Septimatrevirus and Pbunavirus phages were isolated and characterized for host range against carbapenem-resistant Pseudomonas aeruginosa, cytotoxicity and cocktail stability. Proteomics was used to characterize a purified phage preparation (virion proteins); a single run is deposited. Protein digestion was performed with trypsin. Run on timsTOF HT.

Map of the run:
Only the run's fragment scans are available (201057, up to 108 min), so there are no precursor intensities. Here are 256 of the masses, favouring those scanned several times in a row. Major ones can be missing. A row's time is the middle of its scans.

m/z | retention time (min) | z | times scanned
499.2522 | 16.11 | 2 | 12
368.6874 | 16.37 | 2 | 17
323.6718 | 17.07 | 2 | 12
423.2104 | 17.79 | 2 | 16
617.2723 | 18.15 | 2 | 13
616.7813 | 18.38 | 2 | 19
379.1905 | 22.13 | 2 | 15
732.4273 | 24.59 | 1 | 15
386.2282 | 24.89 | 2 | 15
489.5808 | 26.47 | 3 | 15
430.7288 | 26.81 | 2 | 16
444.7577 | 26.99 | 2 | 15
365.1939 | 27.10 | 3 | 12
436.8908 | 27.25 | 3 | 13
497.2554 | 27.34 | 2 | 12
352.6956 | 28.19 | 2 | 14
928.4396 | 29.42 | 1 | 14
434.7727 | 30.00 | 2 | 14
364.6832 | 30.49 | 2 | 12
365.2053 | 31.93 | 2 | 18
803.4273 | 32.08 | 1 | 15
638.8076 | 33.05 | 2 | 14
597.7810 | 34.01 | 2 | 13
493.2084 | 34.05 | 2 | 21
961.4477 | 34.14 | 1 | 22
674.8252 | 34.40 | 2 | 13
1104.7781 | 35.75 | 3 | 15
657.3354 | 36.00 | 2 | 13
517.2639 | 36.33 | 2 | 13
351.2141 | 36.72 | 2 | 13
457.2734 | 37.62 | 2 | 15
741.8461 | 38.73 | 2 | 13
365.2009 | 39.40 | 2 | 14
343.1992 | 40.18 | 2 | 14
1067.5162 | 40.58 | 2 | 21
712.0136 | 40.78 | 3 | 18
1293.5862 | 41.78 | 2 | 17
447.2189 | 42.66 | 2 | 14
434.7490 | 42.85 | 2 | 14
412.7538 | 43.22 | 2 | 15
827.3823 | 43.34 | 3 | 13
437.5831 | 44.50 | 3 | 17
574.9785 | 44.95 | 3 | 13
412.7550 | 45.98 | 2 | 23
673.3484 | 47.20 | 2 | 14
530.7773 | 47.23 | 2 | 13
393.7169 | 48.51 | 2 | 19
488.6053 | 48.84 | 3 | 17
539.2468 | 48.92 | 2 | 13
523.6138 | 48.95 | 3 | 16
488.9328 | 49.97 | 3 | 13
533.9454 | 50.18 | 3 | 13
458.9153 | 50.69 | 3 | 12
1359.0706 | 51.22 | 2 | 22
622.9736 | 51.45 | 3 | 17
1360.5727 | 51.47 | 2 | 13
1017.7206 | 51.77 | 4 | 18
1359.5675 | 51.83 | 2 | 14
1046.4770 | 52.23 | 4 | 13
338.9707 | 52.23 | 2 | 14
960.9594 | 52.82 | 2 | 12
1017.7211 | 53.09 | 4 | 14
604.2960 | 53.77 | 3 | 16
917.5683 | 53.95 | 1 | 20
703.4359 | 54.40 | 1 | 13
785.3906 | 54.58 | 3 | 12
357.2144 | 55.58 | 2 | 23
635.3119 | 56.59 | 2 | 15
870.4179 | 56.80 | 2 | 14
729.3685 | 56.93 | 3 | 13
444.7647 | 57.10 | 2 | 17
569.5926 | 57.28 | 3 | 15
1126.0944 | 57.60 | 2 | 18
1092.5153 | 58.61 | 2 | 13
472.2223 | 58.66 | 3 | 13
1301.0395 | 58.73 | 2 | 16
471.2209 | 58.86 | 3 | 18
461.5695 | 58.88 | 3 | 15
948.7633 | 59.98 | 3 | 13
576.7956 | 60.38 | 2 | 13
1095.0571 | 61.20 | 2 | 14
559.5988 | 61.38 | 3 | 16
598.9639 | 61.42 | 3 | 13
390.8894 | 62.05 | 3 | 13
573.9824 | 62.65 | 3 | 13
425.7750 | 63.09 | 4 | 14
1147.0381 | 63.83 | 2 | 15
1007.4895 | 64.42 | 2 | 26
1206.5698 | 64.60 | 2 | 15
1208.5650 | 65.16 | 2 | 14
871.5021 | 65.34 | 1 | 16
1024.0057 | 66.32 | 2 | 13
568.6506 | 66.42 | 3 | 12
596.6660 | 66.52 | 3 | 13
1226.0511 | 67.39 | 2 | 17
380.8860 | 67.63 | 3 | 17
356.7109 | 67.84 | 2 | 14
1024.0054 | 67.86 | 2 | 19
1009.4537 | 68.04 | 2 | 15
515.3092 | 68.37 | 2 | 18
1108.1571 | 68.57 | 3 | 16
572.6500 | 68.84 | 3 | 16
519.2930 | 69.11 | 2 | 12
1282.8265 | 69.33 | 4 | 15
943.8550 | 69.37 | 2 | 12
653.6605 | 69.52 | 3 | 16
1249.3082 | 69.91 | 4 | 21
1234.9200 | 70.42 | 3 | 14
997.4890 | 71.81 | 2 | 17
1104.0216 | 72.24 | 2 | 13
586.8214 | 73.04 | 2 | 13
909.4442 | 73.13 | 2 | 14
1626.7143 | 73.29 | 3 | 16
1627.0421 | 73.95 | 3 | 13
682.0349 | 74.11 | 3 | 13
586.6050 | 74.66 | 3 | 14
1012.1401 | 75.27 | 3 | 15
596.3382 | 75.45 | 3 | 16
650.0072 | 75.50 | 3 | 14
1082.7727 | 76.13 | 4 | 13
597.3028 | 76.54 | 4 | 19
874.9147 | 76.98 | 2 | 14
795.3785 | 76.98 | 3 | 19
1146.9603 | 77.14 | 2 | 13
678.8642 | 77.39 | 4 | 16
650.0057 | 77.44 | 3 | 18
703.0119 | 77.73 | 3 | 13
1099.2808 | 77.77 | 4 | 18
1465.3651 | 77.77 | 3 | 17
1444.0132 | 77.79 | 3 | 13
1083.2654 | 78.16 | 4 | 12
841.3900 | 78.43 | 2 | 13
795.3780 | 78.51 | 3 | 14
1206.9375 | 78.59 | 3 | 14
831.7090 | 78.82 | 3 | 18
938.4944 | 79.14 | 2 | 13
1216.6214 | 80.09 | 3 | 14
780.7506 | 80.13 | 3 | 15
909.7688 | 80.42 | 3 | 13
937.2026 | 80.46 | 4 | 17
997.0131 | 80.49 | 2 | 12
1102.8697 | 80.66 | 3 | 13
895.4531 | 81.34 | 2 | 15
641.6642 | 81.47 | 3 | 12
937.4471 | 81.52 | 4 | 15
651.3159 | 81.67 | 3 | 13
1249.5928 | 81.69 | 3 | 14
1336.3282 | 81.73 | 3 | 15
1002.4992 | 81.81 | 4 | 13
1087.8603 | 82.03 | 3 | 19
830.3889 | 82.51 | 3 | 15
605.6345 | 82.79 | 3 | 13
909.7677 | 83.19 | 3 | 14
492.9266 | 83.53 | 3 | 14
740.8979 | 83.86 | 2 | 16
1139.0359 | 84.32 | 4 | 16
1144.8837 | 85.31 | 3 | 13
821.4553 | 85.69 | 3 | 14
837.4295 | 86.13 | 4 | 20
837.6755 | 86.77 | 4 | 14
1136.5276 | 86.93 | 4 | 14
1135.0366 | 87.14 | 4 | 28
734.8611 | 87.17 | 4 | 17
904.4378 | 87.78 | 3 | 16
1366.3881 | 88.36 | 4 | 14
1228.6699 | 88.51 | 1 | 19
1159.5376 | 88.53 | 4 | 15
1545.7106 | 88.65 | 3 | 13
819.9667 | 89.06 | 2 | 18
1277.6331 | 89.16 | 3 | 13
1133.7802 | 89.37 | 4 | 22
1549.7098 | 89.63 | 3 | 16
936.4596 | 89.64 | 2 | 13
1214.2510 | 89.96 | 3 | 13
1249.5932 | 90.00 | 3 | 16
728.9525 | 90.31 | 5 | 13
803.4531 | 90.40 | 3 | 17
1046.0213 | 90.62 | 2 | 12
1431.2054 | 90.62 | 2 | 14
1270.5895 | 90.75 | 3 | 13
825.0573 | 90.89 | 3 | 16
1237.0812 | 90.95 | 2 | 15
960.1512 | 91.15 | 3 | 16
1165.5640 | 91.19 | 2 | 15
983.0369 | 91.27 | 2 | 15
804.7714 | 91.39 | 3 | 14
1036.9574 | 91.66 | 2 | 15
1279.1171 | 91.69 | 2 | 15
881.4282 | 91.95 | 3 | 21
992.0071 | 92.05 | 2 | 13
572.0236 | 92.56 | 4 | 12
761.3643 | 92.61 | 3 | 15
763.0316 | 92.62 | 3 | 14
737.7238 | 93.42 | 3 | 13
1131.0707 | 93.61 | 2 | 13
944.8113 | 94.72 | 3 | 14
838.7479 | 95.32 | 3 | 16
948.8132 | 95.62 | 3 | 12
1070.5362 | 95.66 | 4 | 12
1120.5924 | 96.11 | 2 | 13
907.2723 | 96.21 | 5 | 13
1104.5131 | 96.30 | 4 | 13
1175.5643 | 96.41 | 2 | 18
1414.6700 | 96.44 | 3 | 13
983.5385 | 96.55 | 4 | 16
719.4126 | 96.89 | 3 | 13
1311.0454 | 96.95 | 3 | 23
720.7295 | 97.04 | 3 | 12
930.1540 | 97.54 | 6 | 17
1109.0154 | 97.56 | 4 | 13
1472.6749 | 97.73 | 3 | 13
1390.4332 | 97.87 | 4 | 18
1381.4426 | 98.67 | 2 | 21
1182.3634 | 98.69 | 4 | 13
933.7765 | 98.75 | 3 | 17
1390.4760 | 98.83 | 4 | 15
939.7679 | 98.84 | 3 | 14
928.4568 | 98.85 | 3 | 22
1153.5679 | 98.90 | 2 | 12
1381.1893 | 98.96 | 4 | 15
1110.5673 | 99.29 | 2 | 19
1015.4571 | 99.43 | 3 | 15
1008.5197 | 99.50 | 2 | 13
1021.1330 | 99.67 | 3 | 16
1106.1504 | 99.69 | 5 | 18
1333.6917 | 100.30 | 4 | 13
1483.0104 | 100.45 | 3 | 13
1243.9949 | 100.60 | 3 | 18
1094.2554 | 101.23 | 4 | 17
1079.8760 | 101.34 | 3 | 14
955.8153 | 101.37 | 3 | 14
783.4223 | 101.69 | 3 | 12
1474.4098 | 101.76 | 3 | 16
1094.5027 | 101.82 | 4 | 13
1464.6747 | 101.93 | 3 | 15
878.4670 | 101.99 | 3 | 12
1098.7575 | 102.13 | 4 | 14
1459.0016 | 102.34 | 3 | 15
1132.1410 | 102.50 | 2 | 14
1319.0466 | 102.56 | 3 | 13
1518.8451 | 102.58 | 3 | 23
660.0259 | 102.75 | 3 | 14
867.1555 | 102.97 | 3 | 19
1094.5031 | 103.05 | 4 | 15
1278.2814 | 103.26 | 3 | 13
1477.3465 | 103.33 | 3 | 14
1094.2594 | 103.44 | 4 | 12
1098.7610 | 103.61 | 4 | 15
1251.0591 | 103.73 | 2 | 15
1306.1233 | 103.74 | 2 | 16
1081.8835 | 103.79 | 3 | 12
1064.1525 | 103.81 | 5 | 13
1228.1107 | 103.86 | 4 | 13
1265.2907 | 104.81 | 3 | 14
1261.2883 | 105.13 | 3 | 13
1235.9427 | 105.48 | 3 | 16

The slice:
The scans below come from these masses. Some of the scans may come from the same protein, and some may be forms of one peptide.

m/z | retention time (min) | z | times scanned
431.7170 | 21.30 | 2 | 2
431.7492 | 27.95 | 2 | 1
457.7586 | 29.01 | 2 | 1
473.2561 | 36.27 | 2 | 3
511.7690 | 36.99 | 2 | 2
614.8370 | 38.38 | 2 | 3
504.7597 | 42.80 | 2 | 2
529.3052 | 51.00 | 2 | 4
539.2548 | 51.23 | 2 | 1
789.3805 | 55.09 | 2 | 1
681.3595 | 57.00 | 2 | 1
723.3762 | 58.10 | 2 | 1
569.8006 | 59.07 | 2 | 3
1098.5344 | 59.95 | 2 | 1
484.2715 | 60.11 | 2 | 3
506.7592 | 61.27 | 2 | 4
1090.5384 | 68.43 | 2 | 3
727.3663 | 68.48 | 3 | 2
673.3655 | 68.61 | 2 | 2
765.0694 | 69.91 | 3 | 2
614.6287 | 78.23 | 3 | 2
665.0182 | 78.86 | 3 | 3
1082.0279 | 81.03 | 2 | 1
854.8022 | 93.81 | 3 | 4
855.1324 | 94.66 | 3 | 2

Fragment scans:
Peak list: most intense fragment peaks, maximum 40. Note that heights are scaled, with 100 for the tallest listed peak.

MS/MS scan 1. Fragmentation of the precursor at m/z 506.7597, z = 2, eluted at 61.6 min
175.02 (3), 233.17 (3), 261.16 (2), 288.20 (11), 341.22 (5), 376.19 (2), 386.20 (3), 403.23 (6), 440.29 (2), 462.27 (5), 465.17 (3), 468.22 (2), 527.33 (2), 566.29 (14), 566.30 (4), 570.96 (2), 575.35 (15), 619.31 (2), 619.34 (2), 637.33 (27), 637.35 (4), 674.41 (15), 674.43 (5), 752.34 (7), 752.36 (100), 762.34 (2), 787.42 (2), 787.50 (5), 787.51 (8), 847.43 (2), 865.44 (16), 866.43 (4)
Possible sequences: {"FLDAYDLR": "99%"}
Peak identities: 233.17 a2; 261.16 b2; 288.20 y2; 376.19 b3; 386.20 y3-17; 403.23 y3; 566.29 y4; 619.31 y5-18; 637.33 y5; 752.36 y6; 847.43 y7-18; 865.44 y7

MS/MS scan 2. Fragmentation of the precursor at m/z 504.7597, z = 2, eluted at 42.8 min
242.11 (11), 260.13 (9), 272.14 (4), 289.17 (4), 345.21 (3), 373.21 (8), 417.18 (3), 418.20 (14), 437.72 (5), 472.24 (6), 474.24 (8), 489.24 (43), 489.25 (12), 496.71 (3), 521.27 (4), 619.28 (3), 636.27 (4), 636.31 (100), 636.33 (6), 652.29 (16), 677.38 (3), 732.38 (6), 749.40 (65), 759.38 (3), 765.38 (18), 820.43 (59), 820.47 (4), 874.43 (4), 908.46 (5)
Possible sequences: {"TSALFAENR": "99%"}
Peak identities: 242.11 b3-18; 260.13 b3; 272.14 y2-17; 418.20 y3; 489.24 y4; 619.28 y5-17; 636.31 y5; 749.40 y6; 820.43 y7

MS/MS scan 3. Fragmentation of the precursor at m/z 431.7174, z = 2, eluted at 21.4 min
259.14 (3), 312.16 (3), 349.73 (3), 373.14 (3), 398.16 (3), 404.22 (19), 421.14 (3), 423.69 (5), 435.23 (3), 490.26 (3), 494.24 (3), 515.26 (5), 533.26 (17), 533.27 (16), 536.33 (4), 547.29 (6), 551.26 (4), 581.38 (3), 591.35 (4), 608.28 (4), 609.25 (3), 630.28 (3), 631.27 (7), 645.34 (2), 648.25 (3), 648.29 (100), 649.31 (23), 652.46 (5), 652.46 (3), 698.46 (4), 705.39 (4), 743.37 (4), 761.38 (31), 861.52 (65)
Possible sequences: {"TLDEQTR": "98%"}
Peak identities: 259.14 y2-17; 312.16 b3-18; 373.14 internal DEQ; 404.22 y3; 515.26 y4-18; 533.26 y4; 630.28 y5-18; 631.27 y5-17; 648.29 y5; 743.37 y6-18; 761.38 y6

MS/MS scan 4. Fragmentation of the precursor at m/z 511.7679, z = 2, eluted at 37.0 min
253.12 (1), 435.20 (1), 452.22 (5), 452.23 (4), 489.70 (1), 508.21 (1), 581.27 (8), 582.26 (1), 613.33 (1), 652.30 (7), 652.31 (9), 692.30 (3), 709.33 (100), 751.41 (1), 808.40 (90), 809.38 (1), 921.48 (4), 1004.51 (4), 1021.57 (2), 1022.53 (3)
Possible sequences: {"TLVGAEYNR": "99%"}
Peak identities: 435.20 y3-17; 452.22 y3; 581.27 y4; 652.31 y5; 692.30 y6-17; 709.33 y6; 808.40 y7; 921.48 y8; 1022.53 prec

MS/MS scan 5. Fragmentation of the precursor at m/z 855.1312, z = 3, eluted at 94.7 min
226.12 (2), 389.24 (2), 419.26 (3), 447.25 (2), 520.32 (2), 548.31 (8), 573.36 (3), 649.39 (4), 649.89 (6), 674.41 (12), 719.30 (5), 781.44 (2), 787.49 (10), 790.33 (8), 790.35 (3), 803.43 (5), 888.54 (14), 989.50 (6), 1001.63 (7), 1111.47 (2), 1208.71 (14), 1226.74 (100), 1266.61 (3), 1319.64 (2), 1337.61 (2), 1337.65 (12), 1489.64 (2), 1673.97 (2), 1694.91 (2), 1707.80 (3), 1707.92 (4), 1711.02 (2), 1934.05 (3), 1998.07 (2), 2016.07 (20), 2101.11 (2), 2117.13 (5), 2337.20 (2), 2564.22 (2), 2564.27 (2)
Possible sequences: {"LLGYTPSAN(deam)AYNAPQLTLTLAELK": "90%"}
Peak identities: 389.24 y3; 447.25 b4; 520.32 a5; 548.31 b5; 573.36 y5; 649.39 y12^2; 649.89 y12^2 iso1; 674.41 y6; 787.49 y7; 803.43 b8; 888.54 y8; 989.50 b10; 1001.63 y9; 1208.71 y11-18; 1226.74 y11; 1266.61 b12; 1319.64 b13-18; 1337.65 b13; 1998.07 y19-18; 2016.07 y19; 2117.13 y20; 2337.20 y22

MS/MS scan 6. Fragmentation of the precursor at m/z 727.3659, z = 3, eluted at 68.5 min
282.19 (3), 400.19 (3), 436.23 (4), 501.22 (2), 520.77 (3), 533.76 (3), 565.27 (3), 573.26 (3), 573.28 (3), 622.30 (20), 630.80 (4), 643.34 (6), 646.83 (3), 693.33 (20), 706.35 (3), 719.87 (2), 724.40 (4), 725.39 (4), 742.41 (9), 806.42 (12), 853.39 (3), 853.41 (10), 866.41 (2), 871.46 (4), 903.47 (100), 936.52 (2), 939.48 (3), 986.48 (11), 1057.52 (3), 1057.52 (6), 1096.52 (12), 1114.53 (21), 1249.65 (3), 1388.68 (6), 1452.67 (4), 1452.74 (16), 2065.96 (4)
Possible sequences: {"QIINSSVEDAGYPIAGMTSAR": "99%"}
Peak identities: 622.30 y6; 643.34 b6; 693.33 y7; 724.40 b7-18; 742.41 b7; 806.42 y8; 871.46 b8; 903.47 y9; 986.48 b9; 1057.52 b10; 1096.52 b11-18; 1114.53 b11

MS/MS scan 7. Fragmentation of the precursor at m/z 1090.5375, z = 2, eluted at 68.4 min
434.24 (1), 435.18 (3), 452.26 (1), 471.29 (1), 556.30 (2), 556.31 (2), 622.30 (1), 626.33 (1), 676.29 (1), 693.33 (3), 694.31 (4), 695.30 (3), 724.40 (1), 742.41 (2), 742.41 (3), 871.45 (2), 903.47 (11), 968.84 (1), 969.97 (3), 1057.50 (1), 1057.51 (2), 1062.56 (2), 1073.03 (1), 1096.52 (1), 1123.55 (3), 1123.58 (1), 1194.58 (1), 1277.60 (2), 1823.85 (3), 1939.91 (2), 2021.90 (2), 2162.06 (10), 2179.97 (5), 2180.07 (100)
The same neutral mass as scan 6, in a different charge state and at about the same time. Recurring here: scan 6's b7, b8, b10, y6, y7 and y9.
Possible sequences: {"QIINSSVEDAGYPIAGMTSAR": "99%"}
Peak identities: 434.24 y4; 452.26 b4-17; 556.31 b5; 622.30 y6; 693.33 y7; 724.40 b7-18; 742.41 b7; 871.45 b8; 903.47 y9; 969.97 y19^2; 1057.51 b10; 1096.52 b11-18; 1123.55 y11; 1194.58 y12; 1277.60 b12; 2180.07 prec

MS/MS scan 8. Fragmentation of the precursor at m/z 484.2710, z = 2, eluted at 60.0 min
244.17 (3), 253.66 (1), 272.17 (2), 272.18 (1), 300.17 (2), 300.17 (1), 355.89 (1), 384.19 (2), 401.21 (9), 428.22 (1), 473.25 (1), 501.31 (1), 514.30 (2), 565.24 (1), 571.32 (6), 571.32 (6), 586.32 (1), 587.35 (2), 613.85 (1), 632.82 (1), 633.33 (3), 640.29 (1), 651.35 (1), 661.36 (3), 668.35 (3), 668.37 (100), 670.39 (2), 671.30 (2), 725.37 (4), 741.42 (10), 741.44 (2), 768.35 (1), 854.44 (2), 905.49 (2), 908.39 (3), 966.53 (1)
Possible sequences: {"IWPGIPER": "99%"}
Peak identities: 272.17 a2; 300.17 b2; 384.19 y3-17; 401.21 y3; 514.30 y4; 571.32 y5; 651.35 y6-17; 668.37 y6; 854.44 y7

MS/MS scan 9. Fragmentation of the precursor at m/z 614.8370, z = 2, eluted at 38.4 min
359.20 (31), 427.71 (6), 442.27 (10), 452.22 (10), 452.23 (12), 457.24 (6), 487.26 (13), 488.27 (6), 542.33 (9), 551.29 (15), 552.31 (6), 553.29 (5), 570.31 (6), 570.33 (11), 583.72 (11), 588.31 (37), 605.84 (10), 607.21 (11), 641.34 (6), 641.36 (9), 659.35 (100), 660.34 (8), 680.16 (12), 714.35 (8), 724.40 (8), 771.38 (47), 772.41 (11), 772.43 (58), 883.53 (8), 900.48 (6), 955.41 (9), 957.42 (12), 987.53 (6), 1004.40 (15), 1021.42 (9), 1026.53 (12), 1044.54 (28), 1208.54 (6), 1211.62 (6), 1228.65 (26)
Possible sequences: {"ALGSQIATQPSR": "99%"}
Peak identities: 359.20 y3; 457.24 b5; 487.26 y4; 542.33 a6; 552.31 b6-18; 553.29 b6-17; 570.31 y11-18^2; 570.33 b6; 588.31 y5; 605.84 prec-18^2; 641.34 y6-18; 641.36 b7; 659.35 y6; 724.40 b8-18; 772.43 y7; 900.48 y8; 987.53 y9; 1026.53 y10-18; 1044.54 y10; 1228.65 prec

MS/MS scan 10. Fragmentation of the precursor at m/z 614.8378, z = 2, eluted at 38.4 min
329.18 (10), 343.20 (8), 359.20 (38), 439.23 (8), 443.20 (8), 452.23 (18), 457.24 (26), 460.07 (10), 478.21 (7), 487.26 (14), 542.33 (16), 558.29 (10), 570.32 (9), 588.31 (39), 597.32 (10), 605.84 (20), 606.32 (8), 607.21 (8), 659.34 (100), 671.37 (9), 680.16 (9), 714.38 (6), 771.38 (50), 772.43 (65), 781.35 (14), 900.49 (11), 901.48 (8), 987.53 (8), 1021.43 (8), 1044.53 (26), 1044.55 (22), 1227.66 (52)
Same precursor as scan 9 and at about the same time. Recurring here: that scan's y3, y4, y5, y6, y7, y8, y9 and y10.
Possible sequences: {"ALGSQIATQPSR": "99%"}
Peak identities: 329.18 b4; 359.20 y3; 439.23 b5-18; 457.24 b5; 487.26 y4; 570.32 b6; 588.31 y5; 605.84 prec-18^2; 606.32 prec-17^2; 659.34 y6; 772.43 y7; 900.49 y8; 987.53 y9; 1044.55 y10

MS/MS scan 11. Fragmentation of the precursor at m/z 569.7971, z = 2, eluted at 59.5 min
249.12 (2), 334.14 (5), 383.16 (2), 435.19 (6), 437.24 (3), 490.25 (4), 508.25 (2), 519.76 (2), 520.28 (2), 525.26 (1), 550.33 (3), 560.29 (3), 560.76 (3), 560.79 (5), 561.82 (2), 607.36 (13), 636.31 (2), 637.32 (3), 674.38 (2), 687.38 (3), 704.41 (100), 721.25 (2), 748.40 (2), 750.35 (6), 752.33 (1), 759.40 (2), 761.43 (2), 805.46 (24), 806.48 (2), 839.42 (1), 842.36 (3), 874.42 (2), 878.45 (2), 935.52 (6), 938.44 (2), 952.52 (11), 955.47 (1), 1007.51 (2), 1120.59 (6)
Possible sequences: {"GEFTPGLYVR": "99%"}
Peak identities: 249.12 internal FT; 334.14 b3; 435.19 b4; 437.24 y3; 550.33 y4; 560.79 prec-18^2; 607.36 y5; 687.38 y6-17; 704.41 y6; 805.46 y7; 952.52 y8

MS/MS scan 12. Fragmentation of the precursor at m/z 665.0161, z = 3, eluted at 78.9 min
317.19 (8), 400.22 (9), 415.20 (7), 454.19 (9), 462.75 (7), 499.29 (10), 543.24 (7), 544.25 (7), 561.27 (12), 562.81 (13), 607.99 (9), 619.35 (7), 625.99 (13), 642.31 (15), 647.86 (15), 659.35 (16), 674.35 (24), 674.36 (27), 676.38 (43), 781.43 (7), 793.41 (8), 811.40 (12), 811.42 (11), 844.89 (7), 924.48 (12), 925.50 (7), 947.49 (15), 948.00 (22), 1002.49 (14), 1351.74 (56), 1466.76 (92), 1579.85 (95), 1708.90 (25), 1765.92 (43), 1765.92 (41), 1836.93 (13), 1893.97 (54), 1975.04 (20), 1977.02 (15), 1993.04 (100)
Possible sequences: {"VGAGELDGGLSLIHLEDAAR": "99%"}
Peak identities: 317.19 y3; 415.20 y4-17; 462.75 y8^2; 543.24 y5-18; 561.27 y5; 562.81 y10^2; 619.35 y11^2; 642.31 b7; 647.86 y12^2; 659.35 prec-17^3; 674.35 y6; 676.38 y13^2; 781.43 b16^2; 793.41 y7-18; 811.40 y7; 924.48 y8; 947.49 y19^2; 948.00 y19^2 iso1; 1351.74 y13; 1466.76 y14; 1579.85 y15; 1708.90 y16; 1765.92 y17; 1836.93 y18; 1893.97 y19; 1993.04 prec

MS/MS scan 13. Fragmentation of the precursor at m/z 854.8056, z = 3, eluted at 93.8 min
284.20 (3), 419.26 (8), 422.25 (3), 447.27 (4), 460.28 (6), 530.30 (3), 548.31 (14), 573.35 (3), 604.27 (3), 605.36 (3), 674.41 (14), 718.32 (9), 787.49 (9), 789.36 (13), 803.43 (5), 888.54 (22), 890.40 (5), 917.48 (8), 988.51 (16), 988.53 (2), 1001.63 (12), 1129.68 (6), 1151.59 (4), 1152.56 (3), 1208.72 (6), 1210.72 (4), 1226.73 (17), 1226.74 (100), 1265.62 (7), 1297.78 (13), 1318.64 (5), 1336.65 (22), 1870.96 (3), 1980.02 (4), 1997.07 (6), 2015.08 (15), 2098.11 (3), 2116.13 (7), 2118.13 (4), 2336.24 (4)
Relative to scan 5, the neutral mass is about 0.98 Da lighter. Shared peaks include scan 5's b5, b8, y5, y6, y7, y8, y9 and y11. Shifted by that mass: that scan's b10 to 988.51, b12 to 1265.62, b13 to 1336.65, y19 to 2015.08, y20 to 2116.13.
Possible sequences: {"LLGYTPSANAYNAPQLTLTLAELK": "99%"}
Peak identities: 284.20 b3; 419.26 a4; 447.27 b4; 460.28 y4; 530.30 b5-18; 548.31 b5; 573.35 y5; 604.27 internal PSANAY; 605.36 y11-17^2; 674.41 y6; 787.49 y7; 803.43 b8; 888.54 y8; 917.48 b9; 988.51 b10; 1001.63 y9; 1129.68 y10; 1151.59 b11; 1208.72 y11-18; 1226.74 y11; 1265.62 b12; 1297.78 y12; 1318.64 b13-18; 1336.65 b13; 1870.96 b18-18; 1997.07 y19-18; 2015.08 y19; 2098.11 y20-18; 2116.13 y20; 2336.24 y22

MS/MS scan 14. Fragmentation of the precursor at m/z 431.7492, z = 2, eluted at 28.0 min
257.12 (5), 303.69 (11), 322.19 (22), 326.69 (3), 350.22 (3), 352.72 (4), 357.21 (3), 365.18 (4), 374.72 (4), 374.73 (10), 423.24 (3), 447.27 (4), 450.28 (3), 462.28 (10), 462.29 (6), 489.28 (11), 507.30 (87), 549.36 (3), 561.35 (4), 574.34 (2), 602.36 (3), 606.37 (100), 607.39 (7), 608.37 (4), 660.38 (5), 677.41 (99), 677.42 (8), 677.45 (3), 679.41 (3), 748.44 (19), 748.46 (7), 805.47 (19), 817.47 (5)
Possible sequences: {"GGAAVK(cam)FR": "75%"}
Peak identities: 257.12 b4; 303.69 y4^2; 322.19 y2; 374.72 y6^2; 423.24 prec-17^2; 507.30 y3; 606.37 y4; 660.38 y5-17; 677.41 y5; 748.44 y6; 805.47 y7

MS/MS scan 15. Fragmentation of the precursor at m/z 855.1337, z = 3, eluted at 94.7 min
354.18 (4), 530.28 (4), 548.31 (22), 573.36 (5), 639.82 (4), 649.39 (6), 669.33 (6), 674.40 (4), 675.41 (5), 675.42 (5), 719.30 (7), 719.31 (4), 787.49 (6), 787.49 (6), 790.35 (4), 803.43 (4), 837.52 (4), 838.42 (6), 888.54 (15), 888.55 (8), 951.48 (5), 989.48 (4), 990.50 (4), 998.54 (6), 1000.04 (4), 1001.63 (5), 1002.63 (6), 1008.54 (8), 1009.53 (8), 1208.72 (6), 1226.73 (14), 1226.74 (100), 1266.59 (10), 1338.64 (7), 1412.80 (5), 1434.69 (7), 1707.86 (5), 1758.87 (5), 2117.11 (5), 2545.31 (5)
Same precursor as scan 5 and at about the same time. A modification may sit on another residue here, which would move the fragments between the two sites. The peaks in common include scan 5's y5, y6, y7, y8, y9, y11, y12^2 and y20.
Possible sequences: {"LLGYTPSANAYN(deam)APQLTLTLAELK": "60%", "LLGYTPSAN(deam)AYNAPQLTLTLAELK": "35%"}
Peak identities, assuming the first: 548.31 b5; 573.36 y5; 649.39 y12^2; 674.40 y6; 787.49 y7; 803.43 b8; 888.54 y8; 951.48 y18-17^2; 1000.04 y19-17^2; 1001.63 y9; 1002.63 y9 iso1; 1008.54 y19^2; 1208.72 y11-18; 1226.74 y11; 1266.59 b12; 1412.80 y13; 1434.69 b14; 1758.87 b17-18; 2117.11 y20

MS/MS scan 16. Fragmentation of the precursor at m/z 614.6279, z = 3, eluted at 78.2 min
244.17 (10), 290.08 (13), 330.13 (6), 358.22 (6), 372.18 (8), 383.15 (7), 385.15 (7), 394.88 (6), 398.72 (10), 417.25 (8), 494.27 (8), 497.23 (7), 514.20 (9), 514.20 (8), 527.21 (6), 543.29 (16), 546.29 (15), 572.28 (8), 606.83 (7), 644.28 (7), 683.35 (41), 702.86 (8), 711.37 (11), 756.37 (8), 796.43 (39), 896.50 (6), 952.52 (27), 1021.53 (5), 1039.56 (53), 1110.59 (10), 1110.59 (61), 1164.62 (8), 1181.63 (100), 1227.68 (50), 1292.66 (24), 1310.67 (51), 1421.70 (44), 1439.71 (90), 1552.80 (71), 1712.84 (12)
Possible sequences: {"EC(cam)IEEAASGVIHELER": "99%"}
Peak identities: 290.08 b2; 330.13 internal EEA; 372.18 internal IEE; 385.15 b3-18; 398.72 y6^2; 417.25 y3; 514.20 b4-18; 546.29 y4; 683.35 y5; 711.37 y13-18^2; 796.43 y6; 952.52 y8; 1021.53 y9-18; 1039.56 y9; 1110.59 y10; 1164.62 y11-17; 1181.63 y11; 1292.66 y12-18; 1310.67 y12; 1421.70 y13-18; 1439.71 y13; 1552.80 y14; 1712.84 y15

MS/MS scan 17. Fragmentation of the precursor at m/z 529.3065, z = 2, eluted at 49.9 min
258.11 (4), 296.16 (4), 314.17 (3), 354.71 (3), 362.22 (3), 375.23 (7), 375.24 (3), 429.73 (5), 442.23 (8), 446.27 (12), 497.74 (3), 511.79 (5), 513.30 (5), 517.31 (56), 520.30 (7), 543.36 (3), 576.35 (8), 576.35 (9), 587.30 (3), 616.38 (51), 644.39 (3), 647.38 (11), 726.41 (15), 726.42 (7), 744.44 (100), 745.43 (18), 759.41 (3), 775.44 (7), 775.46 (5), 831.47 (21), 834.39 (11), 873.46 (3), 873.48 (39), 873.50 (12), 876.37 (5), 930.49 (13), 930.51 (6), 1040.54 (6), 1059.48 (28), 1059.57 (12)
Possible sequences: {"ALEQVAALSR": "99%"}
Peak identities: 258.11 internal EQ; 296.16 b3-18; 314.17 b3; 375.23 y3; 442.23 b4; 446.27 y4; 517.31 y5; 520.30 prec-18^2; 616.38 y6; 726.42 y7-18; 744.44 y7; 873.48 y8

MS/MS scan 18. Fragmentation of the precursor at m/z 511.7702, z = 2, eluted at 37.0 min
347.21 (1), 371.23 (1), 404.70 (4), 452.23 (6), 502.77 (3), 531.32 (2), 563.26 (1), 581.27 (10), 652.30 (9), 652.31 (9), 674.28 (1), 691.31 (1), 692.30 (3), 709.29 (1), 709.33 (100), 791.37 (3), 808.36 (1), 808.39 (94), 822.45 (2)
The same precursor as scan 4 and at about the same time. Recurring here: scan 4's y3, y4, y5, y6 and y7.
Possible sequences: {"TLVGAEYNR": "99%"}
Peak identities: 371.23 b4; 404.70 y7^2; 452.23 y3; 502.77 prec-18^2; 563.26 y4-18; 581.27 y4; 652.30 y5; 691.31 y6-18; 692.30 y6-17; 709.33 y6; 791.37 y7-17; 808.39 y7

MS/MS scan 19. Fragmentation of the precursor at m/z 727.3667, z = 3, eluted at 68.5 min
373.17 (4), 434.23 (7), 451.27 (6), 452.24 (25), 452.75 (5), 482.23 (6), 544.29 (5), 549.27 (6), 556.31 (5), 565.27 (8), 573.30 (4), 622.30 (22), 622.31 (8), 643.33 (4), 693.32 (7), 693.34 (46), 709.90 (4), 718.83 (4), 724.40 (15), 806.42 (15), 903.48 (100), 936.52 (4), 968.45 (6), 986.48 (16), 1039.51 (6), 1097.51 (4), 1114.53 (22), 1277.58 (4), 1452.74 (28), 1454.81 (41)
Same precursor as scan 6 and at about the same time. The peaks in common include that scan's b6, b9, b11, y6, y7, y8 and y9.
Possible sequences: {"QIINSSVEDAGYPIAGMTSAR": "99%"}
Peak identities: 434.23 y4; 451.27 b4-18; 452.24 y9^2; 556.31 b5; 565.27 y5; 622.30 y6; 643.33 b6; 693.34 y7; 724.40 b7-18; 806.42 y8; 903.48 y9; 968.45 b9-18; 986.48 b9; 1039.51 b10-18; 1097.51 b11-17; 1114.53 b11; 1277.58 b12

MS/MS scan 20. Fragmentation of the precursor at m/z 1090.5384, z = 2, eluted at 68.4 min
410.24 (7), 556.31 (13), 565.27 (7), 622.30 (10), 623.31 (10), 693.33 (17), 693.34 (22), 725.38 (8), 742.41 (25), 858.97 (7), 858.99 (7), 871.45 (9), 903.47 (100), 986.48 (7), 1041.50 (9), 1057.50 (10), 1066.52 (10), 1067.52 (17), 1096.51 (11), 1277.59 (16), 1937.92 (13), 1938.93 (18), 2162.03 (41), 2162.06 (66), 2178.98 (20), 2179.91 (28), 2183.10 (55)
Same precursor as scan 7 and at about the same time. Recurring here: that scan's b5, b7, b8, b10, b12, y6, y7 and y9.
Possible sequences: {"QIINSSVEDAGYPIAGMTSAR": "99%"}
Peak identities: 556.31 b5; 565.27 y5; 622.30 y6; 693.33 y7; 725.38 b7-17; 742.41 b7; 871.45 b8; 903.47 y9; 986.48 b9; 1057.50 b10; 1066.52 y10; 1096.51 b11-18; 1277.59 b12; 1938.93 y19

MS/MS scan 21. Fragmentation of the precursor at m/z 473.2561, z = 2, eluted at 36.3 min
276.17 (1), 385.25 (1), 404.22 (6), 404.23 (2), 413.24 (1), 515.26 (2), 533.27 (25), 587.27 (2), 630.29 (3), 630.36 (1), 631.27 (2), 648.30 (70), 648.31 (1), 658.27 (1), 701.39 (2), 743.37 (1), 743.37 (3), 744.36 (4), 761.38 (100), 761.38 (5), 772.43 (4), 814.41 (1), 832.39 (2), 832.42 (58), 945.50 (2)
Possible sequences: {"LALDEQTR": "99%"}
Peak identities: 276.17 y2; 385.25 a4; 404.22 y3; 413.24 b4; 515.26 y4-18; 533.27 y4; 630.29 y5-18; 631.27 y5-17; 648.30 y5; 743.37 y6-18; 744.36 y6-17; 761.38 y6; 814.41 y7-18; 832.42 y7; 945.50 prec

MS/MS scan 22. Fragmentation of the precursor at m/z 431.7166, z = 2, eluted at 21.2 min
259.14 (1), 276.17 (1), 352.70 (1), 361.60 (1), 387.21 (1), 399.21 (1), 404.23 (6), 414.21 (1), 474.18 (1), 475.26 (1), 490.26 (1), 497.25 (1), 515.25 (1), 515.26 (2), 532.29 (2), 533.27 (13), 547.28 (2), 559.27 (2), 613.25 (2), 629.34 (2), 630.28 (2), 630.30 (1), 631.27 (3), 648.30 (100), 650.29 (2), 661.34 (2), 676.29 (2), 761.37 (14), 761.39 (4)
Same precursor as scan 3 and at about the same time. Shared peaks include that scan's y3, y4, y5 and y6.
Possible sequences: {"TLDEQTR": "99%"}
Peak identities: 259.14 y2-17; 276.17 y2; 404.23 y3; 515.26 y4-18; 533.27 y4; 631.27 y5-17; 648.30 y5; 761.37 y6

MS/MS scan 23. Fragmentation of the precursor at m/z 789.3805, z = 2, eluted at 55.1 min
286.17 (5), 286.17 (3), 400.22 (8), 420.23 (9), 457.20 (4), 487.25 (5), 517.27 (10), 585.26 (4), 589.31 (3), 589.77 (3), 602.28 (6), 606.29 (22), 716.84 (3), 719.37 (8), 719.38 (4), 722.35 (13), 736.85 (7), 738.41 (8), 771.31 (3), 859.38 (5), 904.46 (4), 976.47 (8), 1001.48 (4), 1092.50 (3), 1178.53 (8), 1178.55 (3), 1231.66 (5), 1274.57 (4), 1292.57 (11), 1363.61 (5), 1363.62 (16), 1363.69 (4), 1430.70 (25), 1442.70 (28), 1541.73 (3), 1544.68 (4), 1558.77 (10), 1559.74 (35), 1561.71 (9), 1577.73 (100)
Possible sequences: {"TLANSDGEALGEWSK": "50%", "TLANSDGEAIGEWSK": "50%"}
Peak identities, assuming the first: 286.17 b3; 400.22 b4; 420.23 y3; 487.25 b5; 589.77 y11^2; 602.28 b6; 606.29 y5; 719.37 y6; 771.31 b8-17; 859.38 b9; 976.47 y9; 1178.53 y11; 1274.57 y12-18; 1292.57 y12; 1363.61 y13; 1577.73 prec

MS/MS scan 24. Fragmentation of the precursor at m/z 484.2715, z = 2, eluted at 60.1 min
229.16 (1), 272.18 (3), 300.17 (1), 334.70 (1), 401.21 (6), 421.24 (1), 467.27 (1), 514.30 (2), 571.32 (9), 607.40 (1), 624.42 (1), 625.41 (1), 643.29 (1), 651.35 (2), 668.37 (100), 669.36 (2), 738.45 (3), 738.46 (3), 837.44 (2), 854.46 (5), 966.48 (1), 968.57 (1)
The same precursor as scan 8 and at about the same time. Shared peaks include that scan's b2, y3, y4, y5, y6 and y7.
Possible sequences: {"IWPGIPER": "99%"}
Peak identities: 272.18 a2; 300.17 b2; 401.21 y3; 514.30 y4; 571.32 y5; 651.35 y6-17; 668.37 y6; 837.44 y7-17; 854.46 y7

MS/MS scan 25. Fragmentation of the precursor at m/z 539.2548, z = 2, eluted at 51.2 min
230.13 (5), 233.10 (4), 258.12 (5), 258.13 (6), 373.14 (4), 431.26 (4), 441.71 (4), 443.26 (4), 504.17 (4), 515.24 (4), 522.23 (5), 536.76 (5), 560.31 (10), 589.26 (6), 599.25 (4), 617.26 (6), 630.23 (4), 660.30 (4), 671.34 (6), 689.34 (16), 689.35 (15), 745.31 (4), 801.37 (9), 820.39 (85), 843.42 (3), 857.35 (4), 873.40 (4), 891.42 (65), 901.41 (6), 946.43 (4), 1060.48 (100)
Possible sequences: {"WAMEENLGK": "99%"}
Peak identities: 230.13 a2; 258.13 b2; 373.14 internal EEN; 431.26 y4; 504.17 internal MEEN; 560.31 y5; 671.34 y6-18; 689.34 y6; 820.39 y7; 857.35 b7-17; 891.42 y8

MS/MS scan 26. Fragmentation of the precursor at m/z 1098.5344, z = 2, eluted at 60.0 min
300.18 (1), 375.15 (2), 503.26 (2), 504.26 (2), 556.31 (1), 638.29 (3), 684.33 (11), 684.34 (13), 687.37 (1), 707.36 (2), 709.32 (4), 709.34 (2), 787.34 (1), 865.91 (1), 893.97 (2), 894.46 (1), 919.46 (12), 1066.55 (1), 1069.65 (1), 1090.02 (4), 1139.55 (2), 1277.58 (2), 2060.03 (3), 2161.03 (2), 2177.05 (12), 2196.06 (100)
Compared with scan 19, the neutral mass is about 15.98 Da heavier. The peaks in common include that scan's b5 and b12. Moved by the same mass: that scan's y9 to 919.46.
Possible sequences: {"QIINSSVEDAGYPIAGM(ox)TSAR": "90%"}
Peak identities: 556.31 b5; 638.29 y6; 709.34 y7; 919.46 y9; 1090.02 prec-17^2; 1139.55 y11; 1277.58 b12; 2196.06 prec

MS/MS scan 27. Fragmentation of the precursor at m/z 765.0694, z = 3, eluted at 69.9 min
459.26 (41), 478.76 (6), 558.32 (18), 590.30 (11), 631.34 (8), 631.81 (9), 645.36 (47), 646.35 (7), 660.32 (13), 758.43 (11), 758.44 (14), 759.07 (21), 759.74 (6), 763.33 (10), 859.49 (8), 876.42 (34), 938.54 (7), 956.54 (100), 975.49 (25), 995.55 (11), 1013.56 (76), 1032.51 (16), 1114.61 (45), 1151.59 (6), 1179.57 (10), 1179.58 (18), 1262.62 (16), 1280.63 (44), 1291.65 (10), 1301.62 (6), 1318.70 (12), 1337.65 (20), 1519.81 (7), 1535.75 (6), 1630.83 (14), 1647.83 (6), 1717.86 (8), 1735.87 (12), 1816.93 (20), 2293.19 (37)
Possible sequences: {"KDGQGNYIVGFTGPTLSVPAGSK": "99%"}
Peak identities: 459.26 y5; 590.30 b11^2; 631.34 y13^2; 631.81 b12-18^2; 645.36 y7; 660.32 b13-18^2; 758.44 y8; 759.07 prec-18^3; 763.33 b7; 859.49 y9; 876.42 b8; 938.54 y10-18; 956.54 y10; 975.49 b9; 995.55 y11-18; 1013.56 y11; 1032.51 b10; 1114.61 y12; 1151.59 a11; 1179.58 b11; 1262.62 b12-18; 1280.63 b12; 1318.70 y14; 1337.65 b13; 1535.75 b15; 1630.83 b16-18; 1717.86 b17-18; 1735.87 b17; 1816.93 b18-18; 2293.19 prec

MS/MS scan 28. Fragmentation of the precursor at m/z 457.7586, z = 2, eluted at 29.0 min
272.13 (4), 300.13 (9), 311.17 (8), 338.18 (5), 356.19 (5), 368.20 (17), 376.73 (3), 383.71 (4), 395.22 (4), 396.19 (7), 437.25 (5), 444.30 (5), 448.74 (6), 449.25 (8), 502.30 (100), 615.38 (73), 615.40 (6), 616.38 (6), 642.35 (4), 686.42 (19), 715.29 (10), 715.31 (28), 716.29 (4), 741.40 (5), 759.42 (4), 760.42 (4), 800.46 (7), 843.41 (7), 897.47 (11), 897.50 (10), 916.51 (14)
Possible sequences: {"GGNAIGAQVK": "90%"}
Peak identities: 300.13 b4; 356.19 internal GNAI; 396.19 b5-17; 502.30 y5; 615.38 y6; 686.42 y7; 800.46 y8

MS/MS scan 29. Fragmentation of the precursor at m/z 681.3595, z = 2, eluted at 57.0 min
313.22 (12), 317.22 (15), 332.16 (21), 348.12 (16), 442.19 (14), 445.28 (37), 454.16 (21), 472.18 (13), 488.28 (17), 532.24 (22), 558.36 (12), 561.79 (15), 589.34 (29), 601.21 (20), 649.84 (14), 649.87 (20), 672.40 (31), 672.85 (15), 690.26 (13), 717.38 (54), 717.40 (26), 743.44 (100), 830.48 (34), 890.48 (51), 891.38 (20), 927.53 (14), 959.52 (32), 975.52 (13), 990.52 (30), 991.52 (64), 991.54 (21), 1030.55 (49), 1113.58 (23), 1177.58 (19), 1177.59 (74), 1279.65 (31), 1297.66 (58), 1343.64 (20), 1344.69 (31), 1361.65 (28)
Possible sequences: {"AIM(ox)AEIQTLEAR": "99%"}
Peak identities: 332.16 b3; 348.12 internal M(ox)AE; 488.28 y4; 532.24 b5; 589.34 y5; 672.85 prec-17^2; 717.38 y6; 830.48 y7; 959.52 y8; 1030.55 y9; 1113.58 y10-64; 1177.59 y10

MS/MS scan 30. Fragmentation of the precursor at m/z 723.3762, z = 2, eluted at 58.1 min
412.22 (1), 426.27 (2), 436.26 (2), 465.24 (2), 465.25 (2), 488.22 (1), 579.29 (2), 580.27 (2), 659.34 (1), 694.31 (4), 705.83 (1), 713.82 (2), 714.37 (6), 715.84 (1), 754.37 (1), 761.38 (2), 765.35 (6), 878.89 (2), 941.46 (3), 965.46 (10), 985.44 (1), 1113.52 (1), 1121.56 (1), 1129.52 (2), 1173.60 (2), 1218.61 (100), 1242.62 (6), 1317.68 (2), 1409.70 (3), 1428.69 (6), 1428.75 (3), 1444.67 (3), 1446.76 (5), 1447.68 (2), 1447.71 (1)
Possible sequences: {"QVPGVSLANN(deam)GGFGK": "75%", "QVPGVSLAN(deam)NGGFGK": "25%"}
Peak identities, assuming the first: 465.24 y5; 580.27 y6; 659.34 y14^2; 694.31 y7; 714.37 prec-18^2; 765.35 y8; 965.46 y10; 1121.56 y12; 1218.61 y13; 1242.62 b13; 1317.68 y14

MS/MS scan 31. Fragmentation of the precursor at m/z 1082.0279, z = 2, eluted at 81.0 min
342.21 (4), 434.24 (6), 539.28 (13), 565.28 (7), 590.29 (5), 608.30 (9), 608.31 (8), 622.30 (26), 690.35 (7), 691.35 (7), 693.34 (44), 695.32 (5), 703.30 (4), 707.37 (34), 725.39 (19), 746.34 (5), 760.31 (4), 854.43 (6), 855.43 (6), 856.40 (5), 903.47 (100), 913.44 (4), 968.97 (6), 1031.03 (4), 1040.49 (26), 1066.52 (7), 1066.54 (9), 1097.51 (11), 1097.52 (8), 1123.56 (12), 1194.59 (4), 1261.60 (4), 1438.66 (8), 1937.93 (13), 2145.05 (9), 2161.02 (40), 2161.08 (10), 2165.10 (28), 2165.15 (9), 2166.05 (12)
Compared with scan 7, the neutral mass is about 17.02 Da lighter. Shared peaks include scan 7's y4, y6, y7, y9, y11 and y12. Moved by the same mass: that scan's b5 to 539.28, b7 to 725.39, b8 to 854.43, b10 to 1040.49.
Possible sequences: {"(pyro)-QIINSSVEDAGYPIAGMTSAR": "99%"}
Peak identities: 434.24 y4; 539.28 b5; 565.28 y5; 608.30 b6-18; 622.30 y6; 693.34 y7; 707.37 b7-18; 725.39 b7; 854.43 b8; 855.43 b8 iso1; 856.40 y17^2; 903.47 y9; 913.44 y18^2; 1040.49 b10; 1066.54 y10; 1097.51 b11; 1123.56 y11; 1194.59 y12; 1438.66 y14

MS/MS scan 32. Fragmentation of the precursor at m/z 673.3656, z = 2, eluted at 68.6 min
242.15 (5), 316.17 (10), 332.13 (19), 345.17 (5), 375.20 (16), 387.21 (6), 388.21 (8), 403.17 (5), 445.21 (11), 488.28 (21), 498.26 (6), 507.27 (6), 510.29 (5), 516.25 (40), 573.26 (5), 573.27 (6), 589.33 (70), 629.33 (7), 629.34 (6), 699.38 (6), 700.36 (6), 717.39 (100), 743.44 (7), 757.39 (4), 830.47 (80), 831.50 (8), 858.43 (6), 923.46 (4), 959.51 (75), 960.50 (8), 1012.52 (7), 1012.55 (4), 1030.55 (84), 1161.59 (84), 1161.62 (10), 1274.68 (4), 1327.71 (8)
Against scan 29, this peptide measures about 15.99 Da lighter. Shared peaks include scan 29's y4, y5, y6, y7, y8 and y9. Shifted by that mass: that scan's b3 to 316.17, b5 to 516.25, y10 to 1161.59.
Possible sequences: {"AIMAEIQTLEAR": "99%"}
Peak identities: 242.15 internal IQ; 316.17 b3; 332.13 internal MAE; 375.20 y3; 387.21 b4; 445.21 internal IMAE; 488.28 y4; 507.27 y9-17^2; 516.25 b5; 589.33 y5; 629.33 b6; 699.38 y6-18; 700.36 y6-17; 717.39 y6; 757.39 b7; 830.47 y7; 858.43 b8; 959.51 y8; 1012.55 y9-18; 1030.55 y9; 1161.59 y10; 1274.68 y11

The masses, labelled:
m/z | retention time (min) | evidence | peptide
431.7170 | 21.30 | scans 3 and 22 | TLDEQTR
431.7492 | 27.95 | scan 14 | GGAAVK(cam)FR (uncertain)
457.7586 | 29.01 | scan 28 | GGNAIGAQVK
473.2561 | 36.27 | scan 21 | LALDEQTR
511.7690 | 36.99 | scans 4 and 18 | TLVGAEYNR
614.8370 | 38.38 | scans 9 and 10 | ALGSQIATQPSR
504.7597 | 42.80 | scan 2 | TSALFAENR
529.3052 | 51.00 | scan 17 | ALEQVAALSR
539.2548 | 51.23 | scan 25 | WAMEENLGK
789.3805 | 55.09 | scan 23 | TLANSDGEALGEWSK (I or L uncertain)
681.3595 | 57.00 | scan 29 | AIM(ox)AEIQTLEAR
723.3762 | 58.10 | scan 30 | QVPGVSLANN(deam)GGFGK (site uncertain)
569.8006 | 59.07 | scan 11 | GEFTPGLYVR
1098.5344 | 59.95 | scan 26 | QIINSSVEDAGYPIAGM(ox)TSAR
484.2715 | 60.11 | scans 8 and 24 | IWPGIPER
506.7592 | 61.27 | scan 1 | FLDAYDLR
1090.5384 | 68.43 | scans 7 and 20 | QIINSSVEDAGYPIAGMTSAR
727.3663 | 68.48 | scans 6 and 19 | QIINSSVEDAGYPIAGMTSAR
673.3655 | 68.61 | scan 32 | AIMAEIQTLEAR
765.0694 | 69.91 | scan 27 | KDGQGNYIVGFTGPTLSVPAGSK
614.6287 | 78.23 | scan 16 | EC(cam)IEEAASGVIHELER
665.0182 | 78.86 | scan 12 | VGAGELDGGLSLIHLEDAAR
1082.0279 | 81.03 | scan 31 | (pyro)-QIINSSVEDAGYPIAGMTSAR
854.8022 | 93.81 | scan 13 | LLGYTPSANAYNAPQLTLTLAELK
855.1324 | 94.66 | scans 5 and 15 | LLGYTPSAN(deam)AYNAPQLTLTLAELK